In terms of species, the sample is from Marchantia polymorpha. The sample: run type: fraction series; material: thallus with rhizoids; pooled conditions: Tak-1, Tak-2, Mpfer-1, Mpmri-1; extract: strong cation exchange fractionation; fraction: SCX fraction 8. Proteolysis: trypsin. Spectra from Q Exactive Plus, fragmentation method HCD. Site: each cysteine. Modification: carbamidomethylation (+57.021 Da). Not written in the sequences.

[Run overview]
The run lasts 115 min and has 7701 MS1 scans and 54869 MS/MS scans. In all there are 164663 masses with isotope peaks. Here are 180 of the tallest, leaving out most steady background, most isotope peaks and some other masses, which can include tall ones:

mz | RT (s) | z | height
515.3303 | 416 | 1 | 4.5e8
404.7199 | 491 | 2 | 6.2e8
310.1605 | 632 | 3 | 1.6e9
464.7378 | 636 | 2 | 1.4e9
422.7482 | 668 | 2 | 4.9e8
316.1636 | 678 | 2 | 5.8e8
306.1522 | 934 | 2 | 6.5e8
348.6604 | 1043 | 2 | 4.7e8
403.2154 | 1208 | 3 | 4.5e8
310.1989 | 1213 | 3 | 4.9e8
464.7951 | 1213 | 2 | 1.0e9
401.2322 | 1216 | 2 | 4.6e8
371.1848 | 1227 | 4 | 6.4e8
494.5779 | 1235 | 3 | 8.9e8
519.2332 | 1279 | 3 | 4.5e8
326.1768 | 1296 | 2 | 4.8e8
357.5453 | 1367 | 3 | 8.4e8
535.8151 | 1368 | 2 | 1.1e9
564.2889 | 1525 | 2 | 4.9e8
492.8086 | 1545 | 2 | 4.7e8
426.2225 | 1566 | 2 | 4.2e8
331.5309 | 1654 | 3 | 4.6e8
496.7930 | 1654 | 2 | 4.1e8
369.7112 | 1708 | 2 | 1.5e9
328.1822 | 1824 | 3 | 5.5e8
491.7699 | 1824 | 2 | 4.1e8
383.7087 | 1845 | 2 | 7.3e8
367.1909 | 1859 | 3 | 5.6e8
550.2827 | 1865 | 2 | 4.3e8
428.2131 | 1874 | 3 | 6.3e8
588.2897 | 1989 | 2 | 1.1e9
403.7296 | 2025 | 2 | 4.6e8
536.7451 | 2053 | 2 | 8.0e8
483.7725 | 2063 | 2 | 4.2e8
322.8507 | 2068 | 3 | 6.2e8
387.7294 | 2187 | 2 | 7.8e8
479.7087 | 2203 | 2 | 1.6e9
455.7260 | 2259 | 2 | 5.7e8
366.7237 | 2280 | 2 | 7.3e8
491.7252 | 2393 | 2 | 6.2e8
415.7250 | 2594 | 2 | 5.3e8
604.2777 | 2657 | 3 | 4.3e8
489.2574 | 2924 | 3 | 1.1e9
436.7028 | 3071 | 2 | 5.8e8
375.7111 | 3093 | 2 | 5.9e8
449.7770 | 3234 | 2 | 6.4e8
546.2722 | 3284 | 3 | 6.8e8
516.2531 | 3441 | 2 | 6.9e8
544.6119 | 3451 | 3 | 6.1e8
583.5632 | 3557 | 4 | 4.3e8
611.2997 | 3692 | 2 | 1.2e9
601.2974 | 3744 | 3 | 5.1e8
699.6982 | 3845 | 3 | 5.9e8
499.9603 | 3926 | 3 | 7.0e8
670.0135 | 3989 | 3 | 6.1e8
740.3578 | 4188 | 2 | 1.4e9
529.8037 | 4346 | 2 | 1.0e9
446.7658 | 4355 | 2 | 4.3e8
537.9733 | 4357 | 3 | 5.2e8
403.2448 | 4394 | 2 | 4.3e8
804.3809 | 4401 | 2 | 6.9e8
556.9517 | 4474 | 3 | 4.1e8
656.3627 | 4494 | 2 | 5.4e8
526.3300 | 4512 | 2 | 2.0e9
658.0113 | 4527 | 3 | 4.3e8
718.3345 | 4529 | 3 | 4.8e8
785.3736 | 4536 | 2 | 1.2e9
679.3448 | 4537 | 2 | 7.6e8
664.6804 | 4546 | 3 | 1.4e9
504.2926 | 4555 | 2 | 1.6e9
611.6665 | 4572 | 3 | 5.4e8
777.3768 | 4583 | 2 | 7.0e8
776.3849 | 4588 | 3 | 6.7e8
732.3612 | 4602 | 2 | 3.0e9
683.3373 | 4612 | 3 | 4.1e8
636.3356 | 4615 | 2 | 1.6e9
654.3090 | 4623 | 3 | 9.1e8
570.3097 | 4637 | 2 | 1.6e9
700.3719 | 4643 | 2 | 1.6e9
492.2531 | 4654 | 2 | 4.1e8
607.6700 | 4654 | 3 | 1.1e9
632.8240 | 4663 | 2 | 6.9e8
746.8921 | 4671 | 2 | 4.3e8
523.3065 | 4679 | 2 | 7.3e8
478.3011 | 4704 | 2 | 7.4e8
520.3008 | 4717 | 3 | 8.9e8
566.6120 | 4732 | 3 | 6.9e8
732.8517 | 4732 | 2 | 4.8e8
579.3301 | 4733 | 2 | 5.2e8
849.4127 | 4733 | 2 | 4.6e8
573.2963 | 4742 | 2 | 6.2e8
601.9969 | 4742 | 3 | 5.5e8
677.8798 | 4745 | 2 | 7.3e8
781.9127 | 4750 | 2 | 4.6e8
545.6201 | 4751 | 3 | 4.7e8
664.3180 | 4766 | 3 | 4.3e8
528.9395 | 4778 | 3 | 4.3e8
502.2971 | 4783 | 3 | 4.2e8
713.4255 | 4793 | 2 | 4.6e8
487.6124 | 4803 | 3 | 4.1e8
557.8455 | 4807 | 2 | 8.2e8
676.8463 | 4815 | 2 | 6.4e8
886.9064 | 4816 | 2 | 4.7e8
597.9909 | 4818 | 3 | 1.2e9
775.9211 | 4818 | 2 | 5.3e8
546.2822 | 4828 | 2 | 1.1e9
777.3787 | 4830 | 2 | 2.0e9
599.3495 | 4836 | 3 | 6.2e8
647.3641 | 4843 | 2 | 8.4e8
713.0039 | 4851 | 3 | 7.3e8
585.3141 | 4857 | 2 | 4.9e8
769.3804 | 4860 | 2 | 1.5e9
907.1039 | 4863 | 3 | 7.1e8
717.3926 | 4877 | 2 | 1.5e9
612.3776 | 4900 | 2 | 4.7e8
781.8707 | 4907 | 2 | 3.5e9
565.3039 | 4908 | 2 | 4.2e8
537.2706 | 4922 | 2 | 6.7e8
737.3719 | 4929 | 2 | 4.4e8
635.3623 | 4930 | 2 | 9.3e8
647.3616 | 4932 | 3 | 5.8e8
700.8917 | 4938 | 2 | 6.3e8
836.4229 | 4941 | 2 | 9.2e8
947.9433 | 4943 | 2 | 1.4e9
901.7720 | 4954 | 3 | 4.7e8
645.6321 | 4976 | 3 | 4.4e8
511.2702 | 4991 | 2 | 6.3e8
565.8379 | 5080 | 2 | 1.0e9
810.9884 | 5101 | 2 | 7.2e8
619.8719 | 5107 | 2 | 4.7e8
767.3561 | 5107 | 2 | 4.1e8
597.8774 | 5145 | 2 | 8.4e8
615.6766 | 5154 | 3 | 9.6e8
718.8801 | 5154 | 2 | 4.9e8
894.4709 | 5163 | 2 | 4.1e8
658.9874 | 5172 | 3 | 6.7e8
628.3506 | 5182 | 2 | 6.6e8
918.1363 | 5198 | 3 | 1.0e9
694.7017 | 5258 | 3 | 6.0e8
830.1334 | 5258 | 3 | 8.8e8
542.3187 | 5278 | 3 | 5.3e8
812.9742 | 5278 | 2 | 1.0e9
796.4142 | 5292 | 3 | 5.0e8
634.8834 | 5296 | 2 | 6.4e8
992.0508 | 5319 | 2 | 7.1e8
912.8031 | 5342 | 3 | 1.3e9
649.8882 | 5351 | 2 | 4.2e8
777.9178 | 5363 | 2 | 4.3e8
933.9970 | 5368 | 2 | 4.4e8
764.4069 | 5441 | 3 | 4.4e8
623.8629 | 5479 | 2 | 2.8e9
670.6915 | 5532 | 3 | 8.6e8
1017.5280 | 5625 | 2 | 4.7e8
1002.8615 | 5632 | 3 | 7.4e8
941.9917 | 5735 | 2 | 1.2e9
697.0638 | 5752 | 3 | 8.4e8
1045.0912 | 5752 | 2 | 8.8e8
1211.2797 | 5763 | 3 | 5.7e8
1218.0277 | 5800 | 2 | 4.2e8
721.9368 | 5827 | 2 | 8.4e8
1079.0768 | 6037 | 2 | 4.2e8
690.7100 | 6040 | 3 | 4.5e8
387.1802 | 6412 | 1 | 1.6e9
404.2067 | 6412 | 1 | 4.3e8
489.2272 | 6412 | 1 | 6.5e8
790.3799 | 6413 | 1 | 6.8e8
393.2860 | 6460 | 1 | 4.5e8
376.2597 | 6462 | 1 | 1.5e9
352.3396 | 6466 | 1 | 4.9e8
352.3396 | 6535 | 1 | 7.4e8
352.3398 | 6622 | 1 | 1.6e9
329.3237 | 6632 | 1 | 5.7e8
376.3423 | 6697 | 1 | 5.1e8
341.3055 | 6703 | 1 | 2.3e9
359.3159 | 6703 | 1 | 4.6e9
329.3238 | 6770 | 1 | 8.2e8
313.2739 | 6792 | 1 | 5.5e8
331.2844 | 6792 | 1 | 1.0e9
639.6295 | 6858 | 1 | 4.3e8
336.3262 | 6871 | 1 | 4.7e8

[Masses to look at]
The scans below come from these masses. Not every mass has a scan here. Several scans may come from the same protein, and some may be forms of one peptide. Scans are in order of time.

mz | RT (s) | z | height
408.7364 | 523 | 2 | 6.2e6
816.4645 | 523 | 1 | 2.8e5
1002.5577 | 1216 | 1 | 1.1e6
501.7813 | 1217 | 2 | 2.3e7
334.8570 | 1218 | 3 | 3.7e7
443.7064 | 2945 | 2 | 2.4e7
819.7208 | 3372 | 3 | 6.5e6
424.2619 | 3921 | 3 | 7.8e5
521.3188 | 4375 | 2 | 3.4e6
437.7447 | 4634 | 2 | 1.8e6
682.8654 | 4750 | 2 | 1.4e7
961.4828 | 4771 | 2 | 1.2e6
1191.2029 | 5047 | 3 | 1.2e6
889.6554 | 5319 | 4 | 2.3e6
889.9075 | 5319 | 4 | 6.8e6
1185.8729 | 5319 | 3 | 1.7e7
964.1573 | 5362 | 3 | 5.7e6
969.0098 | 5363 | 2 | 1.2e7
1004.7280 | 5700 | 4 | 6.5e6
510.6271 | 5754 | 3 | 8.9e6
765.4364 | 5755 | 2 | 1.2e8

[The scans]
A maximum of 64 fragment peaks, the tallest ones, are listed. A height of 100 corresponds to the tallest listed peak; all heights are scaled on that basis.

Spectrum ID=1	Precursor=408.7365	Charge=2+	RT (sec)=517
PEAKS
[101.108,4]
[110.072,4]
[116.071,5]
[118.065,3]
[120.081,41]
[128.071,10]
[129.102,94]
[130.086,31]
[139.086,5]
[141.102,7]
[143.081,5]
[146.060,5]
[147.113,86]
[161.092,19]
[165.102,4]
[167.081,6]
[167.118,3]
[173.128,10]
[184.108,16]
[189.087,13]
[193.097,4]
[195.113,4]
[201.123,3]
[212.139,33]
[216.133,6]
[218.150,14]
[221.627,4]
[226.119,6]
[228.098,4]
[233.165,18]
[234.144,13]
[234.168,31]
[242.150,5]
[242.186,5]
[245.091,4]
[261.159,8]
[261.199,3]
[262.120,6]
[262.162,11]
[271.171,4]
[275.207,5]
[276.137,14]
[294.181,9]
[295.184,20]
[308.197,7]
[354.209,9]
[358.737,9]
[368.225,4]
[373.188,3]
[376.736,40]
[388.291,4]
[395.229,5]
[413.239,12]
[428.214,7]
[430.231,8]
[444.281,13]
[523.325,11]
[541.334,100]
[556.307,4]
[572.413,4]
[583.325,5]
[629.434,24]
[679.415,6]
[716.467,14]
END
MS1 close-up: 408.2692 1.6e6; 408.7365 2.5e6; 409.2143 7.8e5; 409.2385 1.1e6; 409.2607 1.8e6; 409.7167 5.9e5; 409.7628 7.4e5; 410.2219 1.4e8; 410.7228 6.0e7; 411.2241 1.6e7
Best match: M[Oxidation]KPPLSK
Confidence: very high, 99%
Runners-up: none
Matched peaks: 147.113 is y1; 234.144 is y2; 444.281 is y4; 541.334 is y5; 271.171 is y5 2+; 276.137 is b2; 373.188 is b3; 583.325 is b5; 129.102 is y1-H2O; 130.086 is y1-NH3; 216.133 is y2-H2O; 523.325 is y5-H2O; 262.162 is y5-H2O 2+; 212.139 is b2-CH4SO; 376.736 is prec-CH4SO 2+; 308.197 is int(PPL); 395.229 is int(PPLS); 101.108 is K immonium

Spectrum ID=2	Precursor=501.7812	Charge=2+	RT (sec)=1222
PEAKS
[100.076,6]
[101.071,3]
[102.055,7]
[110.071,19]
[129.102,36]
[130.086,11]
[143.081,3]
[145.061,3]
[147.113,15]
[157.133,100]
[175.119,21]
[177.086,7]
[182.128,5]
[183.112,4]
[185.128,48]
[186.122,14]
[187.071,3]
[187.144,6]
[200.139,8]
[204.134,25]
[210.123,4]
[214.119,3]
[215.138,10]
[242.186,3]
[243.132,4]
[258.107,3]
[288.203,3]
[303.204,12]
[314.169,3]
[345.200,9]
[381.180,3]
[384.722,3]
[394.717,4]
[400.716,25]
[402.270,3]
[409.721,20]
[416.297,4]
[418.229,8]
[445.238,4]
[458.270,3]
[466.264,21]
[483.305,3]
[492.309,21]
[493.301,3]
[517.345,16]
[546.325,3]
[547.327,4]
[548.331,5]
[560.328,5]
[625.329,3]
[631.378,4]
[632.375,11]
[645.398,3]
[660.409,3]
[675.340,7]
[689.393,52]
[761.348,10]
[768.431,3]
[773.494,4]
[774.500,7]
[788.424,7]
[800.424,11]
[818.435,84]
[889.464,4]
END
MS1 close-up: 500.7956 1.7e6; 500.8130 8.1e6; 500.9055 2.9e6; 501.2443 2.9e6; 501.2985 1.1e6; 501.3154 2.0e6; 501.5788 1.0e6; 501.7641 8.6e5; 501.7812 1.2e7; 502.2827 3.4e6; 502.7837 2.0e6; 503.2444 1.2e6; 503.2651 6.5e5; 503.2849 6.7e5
Best match: ALEGDTIKR
Confidence: very high, 99%
Runners-up: none
Matched peaks: 175.119 is y1; 416.297 is y3; 517.345 is y4; 632.375 is y5; 689.393 is y6; 345.200 is y6 2+; 818.435 is y7; 409.721 is y7 2+; 466.264 is y8 2+; 185.128 is b2; 314.169 is b3; 800.424 is y7-H2O; 400.716 is y7-H2O 2+; 157.133 is a2; 187.071 is int(EG); 187.144 is int(TI-CO); 215.138 is int(TI); 242.186 is int(IK); 243.132 is int(LE); 102.055 is E immonium

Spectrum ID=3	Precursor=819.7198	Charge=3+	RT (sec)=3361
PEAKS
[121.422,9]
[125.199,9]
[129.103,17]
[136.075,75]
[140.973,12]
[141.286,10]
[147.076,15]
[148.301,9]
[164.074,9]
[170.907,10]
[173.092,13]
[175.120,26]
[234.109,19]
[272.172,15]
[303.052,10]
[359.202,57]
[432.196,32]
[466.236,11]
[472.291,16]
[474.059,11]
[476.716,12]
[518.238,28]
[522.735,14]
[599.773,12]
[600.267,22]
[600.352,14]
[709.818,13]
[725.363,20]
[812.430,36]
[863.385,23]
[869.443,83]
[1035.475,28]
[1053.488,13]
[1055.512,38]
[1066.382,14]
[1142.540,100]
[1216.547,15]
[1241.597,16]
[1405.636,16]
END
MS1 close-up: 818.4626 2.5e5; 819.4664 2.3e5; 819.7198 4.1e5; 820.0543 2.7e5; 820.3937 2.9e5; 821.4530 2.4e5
Best match: ATPGHTAGCVTYVSGEGPDQISPR
Confidence: very high, 99%
Runners-up: none
Matched peaks: 175.120 is y1; 272.172 is y2; 359.202 is y3; 472.291 is y4; 600.352 is y5; 812.430 is y7; 869.443 is y8; 1055.512 is y10; 1142.540 is y11; 1241.597 is y12; 173.092 is b2; 476.716 is b10 2+; 1053.488 is b11; 1216.547 is b12; 1035.475 is b11-H2O; 518.238 is b11-H2O 2+; 599.773 is b12-H2O 2+; 136.075 is Y immonium

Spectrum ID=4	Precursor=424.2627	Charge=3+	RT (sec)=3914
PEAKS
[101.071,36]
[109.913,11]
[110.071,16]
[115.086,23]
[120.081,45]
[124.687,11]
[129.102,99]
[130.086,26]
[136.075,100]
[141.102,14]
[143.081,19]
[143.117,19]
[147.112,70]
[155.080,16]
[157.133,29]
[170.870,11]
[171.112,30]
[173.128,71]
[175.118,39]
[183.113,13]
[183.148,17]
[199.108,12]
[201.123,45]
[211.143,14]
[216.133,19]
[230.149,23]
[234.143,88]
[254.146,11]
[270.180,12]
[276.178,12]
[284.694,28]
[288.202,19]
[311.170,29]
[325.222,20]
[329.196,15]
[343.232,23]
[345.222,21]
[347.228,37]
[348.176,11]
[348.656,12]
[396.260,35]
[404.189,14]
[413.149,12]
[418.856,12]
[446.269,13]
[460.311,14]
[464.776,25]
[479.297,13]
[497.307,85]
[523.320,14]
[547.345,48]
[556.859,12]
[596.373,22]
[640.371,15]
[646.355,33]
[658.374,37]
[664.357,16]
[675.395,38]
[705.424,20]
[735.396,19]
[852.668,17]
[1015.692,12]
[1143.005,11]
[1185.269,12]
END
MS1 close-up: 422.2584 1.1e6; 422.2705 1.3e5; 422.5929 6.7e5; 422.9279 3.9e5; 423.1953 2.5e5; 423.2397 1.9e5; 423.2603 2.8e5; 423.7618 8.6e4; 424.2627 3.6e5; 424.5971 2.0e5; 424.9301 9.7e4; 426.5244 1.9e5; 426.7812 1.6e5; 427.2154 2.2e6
Best match: TKLPGVQSLISK
Confidence: very high, 99%
Runners-up: none
Matched peaks: 147.112 is y1; 234.143 is y2; 347.228 is y3; 460.311 is y4; 547.345 is y5; 675.395 is y6; 464.776 is y9 2+; 230.149 is b2; 343.232 is b3; 497.307 is b5; 596.373 is b6; 129.102 is y1-H2O; 130.086 is y1-NH3; 216.133 is y2-H2O; 658.374 is y6-NH3; 329.196 is y6-H2O 2+; 325.222 is b3-H2O; 479.297 is b5-H2O; 254.146 is int(PGV); 396.260 is int(KLPG); 101.071 is Q immonium

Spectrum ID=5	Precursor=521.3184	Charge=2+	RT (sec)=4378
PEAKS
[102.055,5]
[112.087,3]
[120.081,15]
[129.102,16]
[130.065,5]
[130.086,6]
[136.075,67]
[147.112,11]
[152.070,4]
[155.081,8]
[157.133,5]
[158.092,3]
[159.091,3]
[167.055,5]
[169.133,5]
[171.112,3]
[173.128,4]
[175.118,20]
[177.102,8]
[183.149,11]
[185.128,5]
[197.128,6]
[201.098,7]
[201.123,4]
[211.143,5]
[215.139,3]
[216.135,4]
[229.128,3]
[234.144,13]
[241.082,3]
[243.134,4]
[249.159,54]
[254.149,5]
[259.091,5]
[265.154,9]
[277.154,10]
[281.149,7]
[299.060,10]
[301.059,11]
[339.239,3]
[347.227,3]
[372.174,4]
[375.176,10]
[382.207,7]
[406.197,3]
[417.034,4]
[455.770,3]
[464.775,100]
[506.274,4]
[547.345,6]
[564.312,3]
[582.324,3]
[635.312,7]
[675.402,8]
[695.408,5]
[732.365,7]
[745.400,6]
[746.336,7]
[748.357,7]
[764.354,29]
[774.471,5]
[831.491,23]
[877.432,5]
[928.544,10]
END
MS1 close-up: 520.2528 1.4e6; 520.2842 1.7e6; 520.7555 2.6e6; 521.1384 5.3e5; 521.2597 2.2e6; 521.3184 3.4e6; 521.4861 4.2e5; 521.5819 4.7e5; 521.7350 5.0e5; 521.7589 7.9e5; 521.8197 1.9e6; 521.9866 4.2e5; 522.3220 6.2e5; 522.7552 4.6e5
Against scan 4, this peptide measures about 229.14 Da lighter. The peaks in common include that scan's y1, y2, y3, y5, y6 and y9 2+.
Best match: LPGVQSLISK
Confidence: very high, 99%
Runners-up: none
Matched peaks: 147.112 is y1; 234.144 is y2; 347.227 is y3; 547.345 is y5; 675.402 is y6; 774.471 is y7; 831.491 is y8; 928.544 is y9; 464.775 is y9 2+; 211.143 is b2; 582.324 is b6; 695.408 is b7; 129.102 is y1-H2O; 130.086 is y1-NH3; 216.135 is y2-H2O; 455.770 is y9-H2O 2+; 564.312 is b6-H2O; 183.149 is a2; 254.149 is int(PGV); 382.207 is int(PGVQ)

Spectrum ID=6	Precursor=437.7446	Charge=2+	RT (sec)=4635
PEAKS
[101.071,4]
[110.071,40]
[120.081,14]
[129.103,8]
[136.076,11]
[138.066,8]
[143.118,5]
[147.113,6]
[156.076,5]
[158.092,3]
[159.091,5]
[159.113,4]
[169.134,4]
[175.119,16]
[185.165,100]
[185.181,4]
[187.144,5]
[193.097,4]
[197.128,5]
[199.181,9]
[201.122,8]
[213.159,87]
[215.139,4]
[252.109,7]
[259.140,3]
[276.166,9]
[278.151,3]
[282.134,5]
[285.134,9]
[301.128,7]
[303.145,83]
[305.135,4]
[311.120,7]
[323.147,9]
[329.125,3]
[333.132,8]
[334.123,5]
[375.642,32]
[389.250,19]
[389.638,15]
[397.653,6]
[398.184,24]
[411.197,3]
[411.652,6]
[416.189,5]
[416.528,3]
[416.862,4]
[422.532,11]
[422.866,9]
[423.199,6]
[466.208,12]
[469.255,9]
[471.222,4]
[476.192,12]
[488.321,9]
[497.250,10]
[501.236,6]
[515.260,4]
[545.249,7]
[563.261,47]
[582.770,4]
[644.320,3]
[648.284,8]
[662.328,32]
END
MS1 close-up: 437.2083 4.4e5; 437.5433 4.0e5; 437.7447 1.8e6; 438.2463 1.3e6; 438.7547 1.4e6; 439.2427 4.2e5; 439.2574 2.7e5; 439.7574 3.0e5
Best match: VLVPYHF
Confidence: high, 90%
Runners-up: none
Matched peaks: 303.145 is y2; 466.208 is y3; 563.261 is y4; 282.134 is y4 2+; 662.328 is y5; 213.159 is b2; 285.134 is y2-H2O; 545.249 is y4-H2O; 185.165 is a2; 169.134 is int(VP-CO); 197.128 is int(VP); 301.128 is int(YH); 398.184 is int(PYH); 497.250 is int(VPYH); 110.071 is H immonium; 120.081 is F immonium; 136.076 is Y immonium

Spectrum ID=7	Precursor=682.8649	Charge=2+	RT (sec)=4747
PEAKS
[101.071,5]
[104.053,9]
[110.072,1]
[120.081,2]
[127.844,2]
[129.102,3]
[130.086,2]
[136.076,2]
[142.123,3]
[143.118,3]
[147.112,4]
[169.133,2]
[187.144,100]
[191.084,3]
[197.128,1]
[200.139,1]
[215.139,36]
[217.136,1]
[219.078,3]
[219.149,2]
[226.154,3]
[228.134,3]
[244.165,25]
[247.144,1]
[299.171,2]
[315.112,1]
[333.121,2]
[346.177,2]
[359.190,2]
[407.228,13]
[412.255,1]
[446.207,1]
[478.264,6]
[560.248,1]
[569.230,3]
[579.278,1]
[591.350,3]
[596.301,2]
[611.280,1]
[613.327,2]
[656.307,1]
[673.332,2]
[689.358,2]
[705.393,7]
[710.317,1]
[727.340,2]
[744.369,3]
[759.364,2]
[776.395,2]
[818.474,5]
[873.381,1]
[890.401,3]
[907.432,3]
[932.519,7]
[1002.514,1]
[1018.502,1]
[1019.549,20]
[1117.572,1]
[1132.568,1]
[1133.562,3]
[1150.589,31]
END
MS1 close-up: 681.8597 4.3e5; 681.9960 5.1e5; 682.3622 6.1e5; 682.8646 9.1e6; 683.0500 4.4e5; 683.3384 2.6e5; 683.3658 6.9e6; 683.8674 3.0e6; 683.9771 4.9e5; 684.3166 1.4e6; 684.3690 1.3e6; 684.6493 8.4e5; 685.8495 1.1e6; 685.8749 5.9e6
Best match: TIMSNLNLAYPK
Confidence: very high, 99%
Runners-up: none
Matched peaks: 147.112 is y1; 244.165 is y2; 407.228 is y3; 478.264 is y4; 591.350 is y5; 705.393 is y6; 818.474 is y7; 932.519 is y8; 1019.549 is y9; 1150.589 is y10; 215.139 is b2; 346.177 is b3; 129.102 is y1-H2O; 130.086 is y1-NH3; 226.154 is y2-H2O; 1002.514 is y9-NH3; 1133.562 is y10-NH3; 197.128 is b2-H2O; 187.144 is a2; 191.084 is int(MS-CO); 200.139 is int(NL-CO); 219.078 is int(MS); 228.134 is int(NL); 299.171 is int(NLA); 315.112 is int(MSN-H2O); 333.121 is int(MSN); 412.255 is int(LNLA); 446.207 is int(IMSN); 104.053 is M immonium; 136.076 is Y immonium

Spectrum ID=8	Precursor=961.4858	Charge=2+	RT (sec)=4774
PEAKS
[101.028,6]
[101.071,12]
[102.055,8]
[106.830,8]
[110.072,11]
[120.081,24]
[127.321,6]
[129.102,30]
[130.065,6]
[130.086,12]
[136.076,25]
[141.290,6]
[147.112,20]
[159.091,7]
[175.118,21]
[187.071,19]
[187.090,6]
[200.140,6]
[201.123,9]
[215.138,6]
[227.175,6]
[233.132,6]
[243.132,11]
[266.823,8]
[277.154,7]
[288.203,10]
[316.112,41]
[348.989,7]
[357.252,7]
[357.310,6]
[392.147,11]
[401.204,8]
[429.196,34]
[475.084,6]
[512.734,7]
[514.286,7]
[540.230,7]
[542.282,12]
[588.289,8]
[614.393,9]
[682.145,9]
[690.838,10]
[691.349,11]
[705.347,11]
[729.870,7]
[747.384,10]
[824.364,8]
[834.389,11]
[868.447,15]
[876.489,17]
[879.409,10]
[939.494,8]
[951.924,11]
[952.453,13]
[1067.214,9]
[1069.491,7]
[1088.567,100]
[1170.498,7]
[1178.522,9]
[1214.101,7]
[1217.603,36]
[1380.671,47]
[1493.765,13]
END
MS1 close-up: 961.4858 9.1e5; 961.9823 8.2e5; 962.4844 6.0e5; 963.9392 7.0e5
Best match: GEELLYEPDFDRTPLK
Confidence: high, 90%
Runners-up: none
Matched peaks: 147.112 is y1; 357.252 is y3; 614.393 is y5; 876.489 is y7; 1088.567 is y9; 1217.603 is y10; 1380.671 is y11; 690.838 is y11 2+; 1493.765 is y12; 747.384 is y12 2+; 868.447 is y14 2+; 187.071 is b2; 316.112 is b3; 429.196 is b4; 542.282 is b5; 705.347 is b6; 834.389 is b7; 129.102 is y1-H2O; 130.086 is y1-NH3; 879.409 is b15-H2O 2+; 401.204 is a4; 514.286 is a5; 215.138 is int(EL-CO); 227.175 is int(LL); 243.132 is int(EL); 277.154 is int(LY); 102.055 is E immonium; 120.081 is F immonium; 136.076 is Y immonium

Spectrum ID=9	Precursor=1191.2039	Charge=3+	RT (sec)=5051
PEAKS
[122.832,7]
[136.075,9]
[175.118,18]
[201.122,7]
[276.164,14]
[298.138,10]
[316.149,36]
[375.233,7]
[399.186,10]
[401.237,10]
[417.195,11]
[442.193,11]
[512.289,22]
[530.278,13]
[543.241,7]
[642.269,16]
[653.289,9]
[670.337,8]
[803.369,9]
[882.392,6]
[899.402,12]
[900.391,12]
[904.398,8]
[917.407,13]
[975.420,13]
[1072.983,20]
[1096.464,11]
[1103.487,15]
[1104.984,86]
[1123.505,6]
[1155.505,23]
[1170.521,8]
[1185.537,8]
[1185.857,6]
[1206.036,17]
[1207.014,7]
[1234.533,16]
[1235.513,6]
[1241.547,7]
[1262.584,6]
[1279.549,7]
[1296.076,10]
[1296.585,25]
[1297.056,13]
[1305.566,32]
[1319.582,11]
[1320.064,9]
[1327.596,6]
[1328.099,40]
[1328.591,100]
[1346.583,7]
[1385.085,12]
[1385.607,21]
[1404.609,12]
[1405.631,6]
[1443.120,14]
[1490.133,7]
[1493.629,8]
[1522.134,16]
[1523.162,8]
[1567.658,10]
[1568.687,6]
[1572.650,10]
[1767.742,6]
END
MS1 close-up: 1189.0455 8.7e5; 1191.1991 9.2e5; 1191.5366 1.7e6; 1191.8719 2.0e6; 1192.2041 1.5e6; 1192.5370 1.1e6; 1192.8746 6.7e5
Best match: LSDLTGTDNPFTTPGSAEAEYVAMQNSM[Oxidation]DHVTR
Confidence: very high, 98%
Runners-up: none
Matched peaks: 175.118 is y1; 276.164 is y2; 375.233 is y3; 512.289 is y4; 975.420 is y8; 1103.487 is y9; 1234.533 is y10; 1305.566 is y11; 653.289 is y11 2+; 1404.609 is y12; 1767.742 is y15; 1104.984 is y20 2+; 1155.505 is y21 2+; 1206.036 is y22 2+; 1279.549 is y23 2+; 1328.099 is y24 2+; 1385.085 is y25 2+; 201.122 is b2; 316.149 is b3; 530.278 is b5; 803.369 is b8; 917.407 is b9; 1262.584 is b12; 543.241 is y9-H2O 2+; 1170.521 is y10-CH4SO; 1072.983 is y20-CH4SO 2+; 1096.464 is y20-NH3 2+; 1123.505 is y21-CH4SO 2+; 1319.582 is y24-NH3 2+; 298.138 is b3-H2O; 670.337 is b7-H2O; 899.402 is b9-H2O; 900.391 is b9-NH3; 1346.583 is b13-NH3; 1185.537 is prec-NH3 3+; 417.195 is int(SDLT); 442.193 is int(PGSAE); 136.075 is Y immonium; 1328.591 is y24 2+ isotope

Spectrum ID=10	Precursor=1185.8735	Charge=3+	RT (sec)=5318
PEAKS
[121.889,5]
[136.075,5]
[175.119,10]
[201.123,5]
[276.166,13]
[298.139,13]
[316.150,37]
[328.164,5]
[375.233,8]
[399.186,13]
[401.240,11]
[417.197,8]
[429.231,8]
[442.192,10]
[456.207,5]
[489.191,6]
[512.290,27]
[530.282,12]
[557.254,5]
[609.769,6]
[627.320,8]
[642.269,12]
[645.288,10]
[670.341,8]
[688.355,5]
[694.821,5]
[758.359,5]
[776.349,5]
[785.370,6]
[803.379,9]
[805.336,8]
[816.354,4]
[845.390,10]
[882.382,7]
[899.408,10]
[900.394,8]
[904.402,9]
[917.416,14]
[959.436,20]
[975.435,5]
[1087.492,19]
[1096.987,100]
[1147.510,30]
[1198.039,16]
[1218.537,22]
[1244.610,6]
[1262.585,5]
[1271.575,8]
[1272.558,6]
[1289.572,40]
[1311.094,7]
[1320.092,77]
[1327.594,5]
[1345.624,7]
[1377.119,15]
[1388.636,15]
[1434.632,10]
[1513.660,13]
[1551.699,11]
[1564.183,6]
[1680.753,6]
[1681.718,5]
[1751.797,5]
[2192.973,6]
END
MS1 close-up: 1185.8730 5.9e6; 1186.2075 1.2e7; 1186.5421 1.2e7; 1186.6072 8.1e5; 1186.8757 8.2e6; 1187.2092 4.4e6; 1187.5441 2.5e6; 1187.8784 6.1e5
Relative to scan 9, this peptide measures about 15.99 Da lighter. The peaks in common include that scan's b5, b8, b9, b12, y1, y2, y3 and y4. Shifted by that mass, divided by the ion's charge: that scan's y8 to 959.436, y9 to 1087.492, y10 to 1218.537, y11 to 1289.572, y11 2+ to 645.288.
Best match: LSDLTGTDNPFTTPGSAEAEYVAMQNSMDHVTR
Confidence: very high, 99%
Runners-up: none
Matched peaks: 175.119 is y1; 276.166 is y2; 375.233 is y3; 512.290 is y4; 627.320 is y5; 758.359 is y6; 845.390 is y7; 959.436 is y8; 1087.492 is y9; 1218.537 is y10; 609.769 is y10 2+; 1289.572 is y11; 645.288 is y11 2+; 1388.636 is y12; 694.821 is y12 2+; 1551.699 is y13; 776.349 is y13 2+; 1680.753 is y14; 1751.797 is y15; 2192.973 is y20; 1096.987 is y20 2+; 1147.510 is y21 2+; 1198.039 is y22 2+; 1271.575 is y23 2+; 1320.092 is y24 2+; 1377.119 is y25 2+; 1434.632 is y26 2+; 1513.660 is y28 2+; 1564.183 is y29 2+; 201.123 is b2; 316.150 is b3; 429.231 is b4; 530.282 is b5; 688.355 is b7; 803.379 is b8; 917.416 is b9; 1262.585 is b12; 1272.558 is y11-NH3; 1311.094 is y24-H2O 2+; 298.139 is b3-H2O; 670.341 is b7-H2O; 785.370 is b8-H2O; 899.408 is b9-H2O; 900.394 is b9-NH3; 1345.624 is b13-H2O; 401.240 is a4; 417.197 is int(SDLT); 442.192 is int(PGSAE); 136.075 is Y immonium

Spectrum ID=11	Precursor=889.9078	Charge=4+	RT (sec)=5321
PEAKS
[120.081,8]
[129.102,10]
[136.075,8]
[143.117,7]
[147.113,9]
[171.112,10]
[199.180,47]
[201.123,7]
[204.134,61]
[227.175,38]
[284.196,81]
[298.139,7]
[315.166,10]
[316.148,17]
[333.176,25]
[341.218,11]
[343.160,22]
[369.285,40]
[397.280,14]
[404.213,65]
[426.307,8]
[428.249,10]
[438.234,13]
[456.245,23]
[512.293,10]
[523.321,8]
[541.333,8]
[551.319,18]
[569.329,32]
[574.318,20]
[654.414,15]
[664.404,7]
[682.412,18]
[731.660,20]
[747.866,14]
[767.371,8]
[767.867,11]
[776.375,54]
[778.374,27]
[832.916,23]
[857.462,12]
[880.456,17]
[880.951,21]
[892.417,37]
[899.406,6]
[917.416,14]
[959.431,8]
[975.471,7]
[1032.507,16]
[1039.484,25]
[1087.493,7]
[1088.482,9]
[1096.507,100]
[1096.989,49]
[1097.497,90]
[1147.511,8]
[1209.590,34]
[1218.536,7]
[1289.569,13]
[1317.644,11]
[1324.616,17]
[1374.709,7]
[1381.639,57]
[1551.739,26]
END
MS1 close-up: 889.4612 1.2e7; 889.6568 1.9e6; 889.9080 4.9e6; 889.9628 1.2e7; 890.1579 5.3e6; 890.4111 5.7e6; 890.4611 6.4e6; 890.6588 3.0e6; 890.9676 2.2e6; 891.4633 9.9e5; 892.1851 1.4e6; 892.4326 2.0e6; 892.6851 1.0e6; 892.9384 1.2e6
Best match: LSDLTGTDNPFTTPGSAEAEYVAMQNSMDHVTR as its M+1 isotope
Confidence: high, 90%
Runners-up: none
Matched peaks: 512.293 is y4; 959.431 is y8; 1087.493 is y9; 1218.536 is y10; 1289.569 is y11; 1096.989 is y20 2+; 731.660 is y20 3+; 1147.511 is y21 2+; 201.123 is b2; 316.148 is b3; 917.416 is b9; 1088.482 is y20-NH3 2+; 298.139 is b3-H2O; 899.406 is b9-H2O; 120.081 is F immonium; 136.075 is Y immonium; 1097.497 is y20 2+ isotope

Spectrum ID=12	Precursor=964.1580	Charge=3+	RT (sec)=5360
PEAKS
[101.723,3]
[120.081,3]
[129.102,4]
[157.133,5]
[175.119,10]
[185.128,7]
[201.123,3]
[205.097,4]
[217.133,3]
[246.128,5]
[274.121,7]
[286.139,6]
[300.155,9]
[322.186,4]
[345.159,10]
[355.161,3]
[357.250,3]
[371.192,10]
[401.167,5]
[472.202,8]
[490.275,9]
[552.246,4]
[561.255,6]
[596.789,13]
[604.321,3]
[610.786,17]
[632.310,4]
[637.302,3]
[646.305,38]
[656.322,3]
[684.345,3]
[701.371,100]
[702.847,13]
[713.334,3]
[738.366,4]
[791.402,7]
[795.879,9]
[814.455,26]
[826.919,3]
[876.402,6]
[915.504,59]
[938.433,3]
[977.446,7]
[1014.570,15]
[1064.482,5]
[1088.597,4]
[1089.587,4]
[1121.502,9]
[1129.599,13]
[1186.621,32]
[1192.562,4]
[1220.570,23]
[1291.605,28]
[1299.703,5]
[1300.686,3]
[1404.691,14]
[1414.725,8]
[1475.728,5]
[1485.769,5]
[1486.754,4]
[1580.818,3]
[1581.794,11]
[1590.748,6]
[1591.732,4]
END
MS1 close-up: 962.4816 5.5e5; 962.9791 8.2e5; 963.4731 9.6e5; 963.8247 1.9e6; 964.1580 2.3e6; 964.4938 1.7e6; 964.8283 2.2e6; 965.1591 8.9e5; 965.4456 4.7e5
Best match: AGAQFTHYTSGVAIADLGDVTLPNPAFR as its M+1 isotope
Confidence: very high, 99%
Runners-up: none
Matched peaks: 175.119 is y1; 322.186 is y2; 490.275 is y4; 604.321 is y5; 701.371 is y6; 814.455 is y7; 915.504 is y8; 1014.570 is y9; 1129.599 is y10; 1186.621 is y11; 1299.703 is y12; 1414.725 is y13; 1485.769 is y14; 713.334 is b7; 876.402 is b8; 977.446 is b9; 1064.482 is b10; 1121.502 is b11; 561.255 is b11 2+; 1220.570 is b12; 610.786 is b12 2+; 1291.605 is b13; 646.305 is b13 2+; 1404.691 is b14; 702.847 is b14 2+; 1475.728 is b15; 738.366 is b15 2+; 1590.748 is b16; 795.879 is b16 2+; 684.345 is y6-NH3; 552.246 is b11-H2O 2+; 637.302 is b13-H2O 2+; 157.133 is int(AI-CO); 185.128 is int(AI); 201.123 is int(VT); 286.139 is int(DLG); 300.155 is int(IAD); 371.192 is int(AIAD); 401.167 is int(DLGD); 120.081 is F immonium

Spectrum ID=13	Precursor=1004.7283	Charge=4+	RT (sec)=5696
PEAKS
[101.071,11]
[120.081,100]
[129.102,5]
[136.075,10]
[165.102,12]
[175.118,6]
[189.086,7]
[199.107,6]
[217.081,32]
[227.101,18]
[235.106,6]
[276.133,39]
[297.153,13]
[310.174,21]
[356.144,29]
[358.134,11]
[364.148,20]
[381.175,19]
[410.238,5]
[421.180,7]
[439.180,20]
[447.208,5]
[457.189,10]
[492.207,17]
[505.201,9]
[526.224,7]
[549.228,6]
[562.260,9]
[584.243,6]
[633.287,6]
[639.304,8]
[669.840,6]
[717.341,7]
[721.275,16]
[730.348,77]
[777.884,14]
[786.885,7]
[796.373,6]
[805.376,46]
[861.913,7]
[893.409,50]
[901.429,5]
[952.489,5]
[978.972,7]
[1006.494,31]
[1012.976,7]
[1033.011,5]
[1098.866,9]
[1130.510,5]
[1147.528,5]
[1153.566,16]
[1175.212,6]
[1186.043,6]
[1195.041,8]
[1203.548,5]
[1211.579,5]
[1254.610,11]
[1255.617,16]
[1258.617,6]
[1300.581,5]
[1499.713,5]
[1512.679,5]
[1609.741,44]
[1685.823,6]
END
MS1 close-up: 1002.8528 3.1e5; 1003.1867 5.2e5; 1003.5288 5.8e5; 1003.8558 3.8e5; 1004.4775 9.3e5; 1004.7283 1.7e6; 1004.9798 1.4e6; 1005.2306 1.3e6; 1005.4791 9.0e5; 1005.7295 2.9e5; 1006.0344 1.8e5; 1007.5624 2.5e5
Best match: TDFQGGDPAQLYNSVHSQIFSLPEETFLYPAHDYK as its M+1 isotope
Confidence: very high, 98%
Runners-up: none
Matched peaks: 310.174 is y2; 562.260 is y4; 633.287 is y5; 730.348 is y6; 893.409 is y7; 447.208 is y7 2+; 1006.494 is y8; 1153.566 is y9; 1254.610 is y10; 1512.679 is y12; 1609.741 is y13; 805.376 is y13 2+; 861.913 is y14 2+; 978.972 is y16 2+; 1211.579 is y20 2+; 1499.713 is y25 2+; 1098.866 is y28 3+; 1175.212 is y31 3+; 217.081 is b2; 364.148 is b3; 492.207 is b4; 549.228 is b5; 721.275 is b7; 1130.510 is b11; 129.102 is y1-H2O; 796.373 is y13-H2O 2+; 1195.041 is b22-NH3 2+; 189.086 is a2; 199.107 is int(PE-CO); 227.101 is int(PE); 235.106 is int(FS); 276.133 is int(FQ); 297.153 is int(PAQ); 356.144 is int(PEE); 358.134 is int(QGGD); 410.238 is int(PAQL); 421.180 is int(PAHD); 457.189 is int(PEET); 584.243 is int(PAHDY); 717.341 is int(PEETFL); 101.071 is Q immonium; 120.081 is F immonium; 136.075 is Y immonium; 1255.617 is y10 isotope

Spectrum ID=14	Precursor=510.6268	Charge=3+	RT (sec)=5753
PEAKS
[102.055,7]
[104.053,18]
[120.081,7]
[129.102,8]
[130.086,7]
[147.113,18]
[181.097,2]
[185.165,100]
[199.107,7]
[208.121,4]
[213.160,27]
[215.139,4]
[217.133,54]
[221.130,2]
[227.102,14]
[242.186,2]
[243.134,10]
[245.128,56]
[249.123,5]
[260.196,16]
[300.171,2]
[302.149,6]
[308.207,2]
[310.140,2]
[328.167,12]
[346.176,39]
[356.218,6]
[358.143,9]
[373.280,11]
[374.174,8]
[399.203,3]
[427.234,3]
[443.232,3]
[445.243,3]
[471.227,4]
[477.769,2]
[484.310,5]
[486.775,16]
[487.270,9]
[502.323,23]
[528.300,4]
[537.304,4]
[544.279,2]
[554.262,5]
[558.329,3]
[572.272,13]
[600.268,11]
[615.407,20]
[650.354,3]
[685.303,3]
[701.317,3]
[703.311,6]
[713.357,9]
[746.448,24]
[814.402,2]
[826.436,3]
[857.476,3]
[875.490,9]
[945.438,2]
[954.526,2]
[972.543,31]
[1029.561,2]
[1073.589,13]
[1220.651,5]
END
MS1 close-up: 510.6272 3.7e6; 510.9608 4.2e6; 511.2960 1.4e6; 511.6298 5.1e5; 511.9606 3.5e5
Best match: VIPFTPEMIEILK
Confidence: very high, 99%
Runners-up: none
Matched peaks: 147.113 is y1; 260.196 is y2; 373.280 is y3; 502.323 is y4; 615.407 is y5; 308.207 is y5 2+; 746.448 is y6; 875.490 is y7; 972.543 is y8; 486.775 is y8 2+; 1073.589 is y9; 537.304 is y9 2+; 1220.651 is y10; 213.160 is b2; 558.329 is b5; 129.102 is y1-H2O; 130.086 is y1-NH3; 242.186 is y2-H2O; 484.310 is y4-H2O; 857.476 is y7-H2O; 954.526 is y8-H2O; 477.769 is y8-H2O 2+; 650.354 is y11-H2O 2+; 185.165 is a2; 181.097 is int(TP-H2O); 199.107 is int(TP); 215.139 is int(IE-CO); 217.133 is int(PF-CO); 221.130 is int(FT-CO); 227.102 is int(PE); 243.134 is int(IE); 245.128 is int(PF); 249.123 is int(FT); 328.167 is int(PFT-H2O); 346.176 is int(PFT); 356.218 is int(IEI); 358.143 is int(PEM); 374.174 is int(EMI); 443.232 is int(PFTP); 471.227 is int(PEMI); 572.272 is int(PFTPE); 600.268 is int(PEMIE); 703.311 is int(PFTPEM); 713.357 is int(PEMIEI); 102.055 is E immonium; 104.053 is M immonium; 120.081 is F immonium

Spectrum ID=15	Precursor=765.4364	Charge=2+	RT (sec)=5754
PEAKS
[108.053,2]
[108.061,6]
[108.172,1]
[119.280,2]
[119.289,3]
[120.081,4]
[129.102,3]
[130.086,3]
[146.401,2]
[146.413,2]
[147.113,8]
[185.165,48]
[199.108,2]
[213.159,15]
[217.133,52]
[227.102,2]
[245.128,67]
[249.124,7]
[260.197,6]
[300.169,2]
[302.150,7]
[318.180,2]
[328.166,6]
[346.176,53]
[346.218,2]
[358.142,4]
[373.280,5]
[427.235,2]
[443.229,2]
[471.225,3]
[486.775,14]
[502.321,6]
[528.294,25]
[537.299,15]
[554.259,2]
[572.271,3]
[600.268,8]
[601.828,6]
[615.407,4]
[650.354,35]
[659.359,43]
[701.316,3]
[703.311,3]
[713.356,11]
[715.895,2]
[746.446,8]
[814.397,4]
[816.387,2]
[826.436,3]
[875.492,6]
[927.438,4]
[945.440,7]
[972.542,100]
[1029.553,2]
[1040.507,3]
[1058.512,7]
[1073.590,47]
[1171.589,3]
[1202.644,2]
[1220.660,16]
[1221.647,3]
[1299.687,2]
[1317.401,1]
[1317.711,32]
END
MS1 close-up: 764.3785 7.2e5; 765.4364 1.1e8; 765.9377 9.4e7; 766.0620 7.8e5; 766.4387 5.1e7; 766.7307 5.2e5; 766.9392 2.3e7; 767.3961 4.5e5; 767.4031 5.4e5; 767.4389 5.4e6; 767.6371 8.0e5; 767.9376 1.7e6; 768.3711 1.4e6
Same neutral mass as scan 14, at another charge and at about the same time. The peaks in common include that scan's y5, y6, y7, y8, y8 2+, y9, y9 2+ and y10.
Best match: VIPFTPEMIEILK
Confidence: very high, 99%
Runners-up: none
Matched peaks: 147.113 is y1; 260.197 is y2; 373.280 is y3; 502.321 is y4; 615.407 is y5; 746.446 is y6; 875.492 is y7; 972.542 is y8; 486.775 is y8 2+; 1073.590 is y9; 537.299 is y9 2+; 1220.660 is y10; 1317.711 is y11; 659.359 is y11 2+; 715.895 is y12 2+; 213.159 is b2; 129.102 is y1-H2O; 130.086 is y1-NH3; 528.294 is y9-H2O 2+; 1202.644 is y10-H2O; 601.828 is y10-H2O 2+; 650.354 is y11-H2O 2+; 185.165 is a2; 199.108 is int(TP); 217.133 is int(PF-CO); 227.102 is int(PE); 245.128 is int(PF); 249.124 is int(FT); 328.166 is int(PFT-H2O); 346.176 is int(PFT); 358.142 is int(PEM); 443.229 is int(PFTP); 471.225 is int(PEMI); 572.271 is int(PFTPE); 600.268 is int(PEMIE); 703.311 is int(PFTPEM); 713.356 is int(PEMIEI); 120.081 is F immonium

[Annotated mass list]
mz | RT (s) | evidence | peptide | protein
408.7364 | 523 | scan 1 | M[Oxidation]KPPLSK | Uncharacterized protein (A0A176WQK5)
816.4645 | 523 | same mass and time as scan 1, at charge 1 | M[Oxidation]KPPLSK | Uncharacterized protein (A0A176WQK5)
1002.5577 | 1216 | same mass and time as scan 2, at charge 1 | ALEGDTIKR | Uncharacterized protein (A0A176WQK5)
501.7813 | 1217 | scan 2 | ALEGDTIKR | Uncharacterized protein (A0A176WQK5)
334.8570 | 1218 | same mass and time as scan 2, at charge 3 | ALEGDTIKR | Uncharacterized protein (A0A176WQK5)
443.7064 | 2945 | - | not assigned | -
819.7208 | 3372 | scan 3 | ATPGHTAGCVTYVSGEGPDQISPR | persulfide dioxygenase (A0AAF6AUB9)
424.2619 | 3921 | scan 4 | TKLPGVQSLISK | persulfide dioxygenase (A0AAF6AUB9)
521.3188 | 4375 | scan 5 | LPGVQSLISK | persulfide dioxygenase (A0AAF6AUB9)
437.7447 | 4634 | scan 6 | VLVPYHF | Uncharacterized protein (A0A176WQK5)
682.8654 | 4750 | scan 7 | TIMSNLNLAYPK | persulfide dioxygenase (A0AAF6AUB9)
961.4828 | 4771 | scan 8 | GEELLYEPDFDRTPLK | Uncharacterized protein (A0A176WQK5)
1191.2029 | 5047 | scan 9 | LSDLTGTDNPFTTPGSAEAEYVAMQNSM[Oxidation]DHVTR | Uncharacterized protein (A0A176WQK5)
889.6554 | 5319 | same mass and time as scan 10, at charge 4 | LSDLTGTDNPFTTPGSAEAEYVAMQNSMDHVTR | Uncharacterized protein (A0A176WQK5)
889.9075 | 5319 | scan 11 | LSDLTGTDNPFTTPGSAEAEYVAMQNSMDHVTR as its M+1 isotope | Uncharacterized protein (A0A176WQK5)
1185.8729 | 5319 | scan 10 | LSDLTGTDNPFTTPGSAEAEYVAMQNSMDHVTR | Uncharacterized protein (A0A176WQK5)
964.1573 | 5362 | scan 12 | AGAQFTHYTSGVAIADLGDVTLPNPAFR as its M+1 isotope | Uncharacterized protein (A0A176WQK5)
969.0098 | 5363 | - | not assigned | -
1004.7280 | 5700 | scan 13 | TDFQGGDPAQLYNSVHSQIFSLPEETFLYPAHDYK as its M+1 isotope | persulfide dioxygenase (A0AAF6AUB9)
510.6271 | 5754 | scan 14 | VIPFTPEMIEILK | Uncharacterized protein (A0A176WQK5)
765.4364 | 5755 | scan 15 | VIPFTPEMIEILK | Uncharacterized protein (A0A176WQK5)

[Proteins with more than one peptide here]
- Scans 1, 2, 6, 8, 9, 10, 11, 12, 14 and 15: 7 peptides of Uncharacterized protein (AXG93_2587s1150, A0A176WQK5). These scans cover residues 76-82, 103-130, 189-204, 221-266, 269-277 and 316-322 of its 453 residues.
- Scans 3, 4, 5, 7 and 13: 5 peptides of persulfide dioxygenase (Mp_1g25920, A0AAF6AUB9). These scans cover residues 163-174, 201-224, 240-274 and 300-311 of its 337 residues.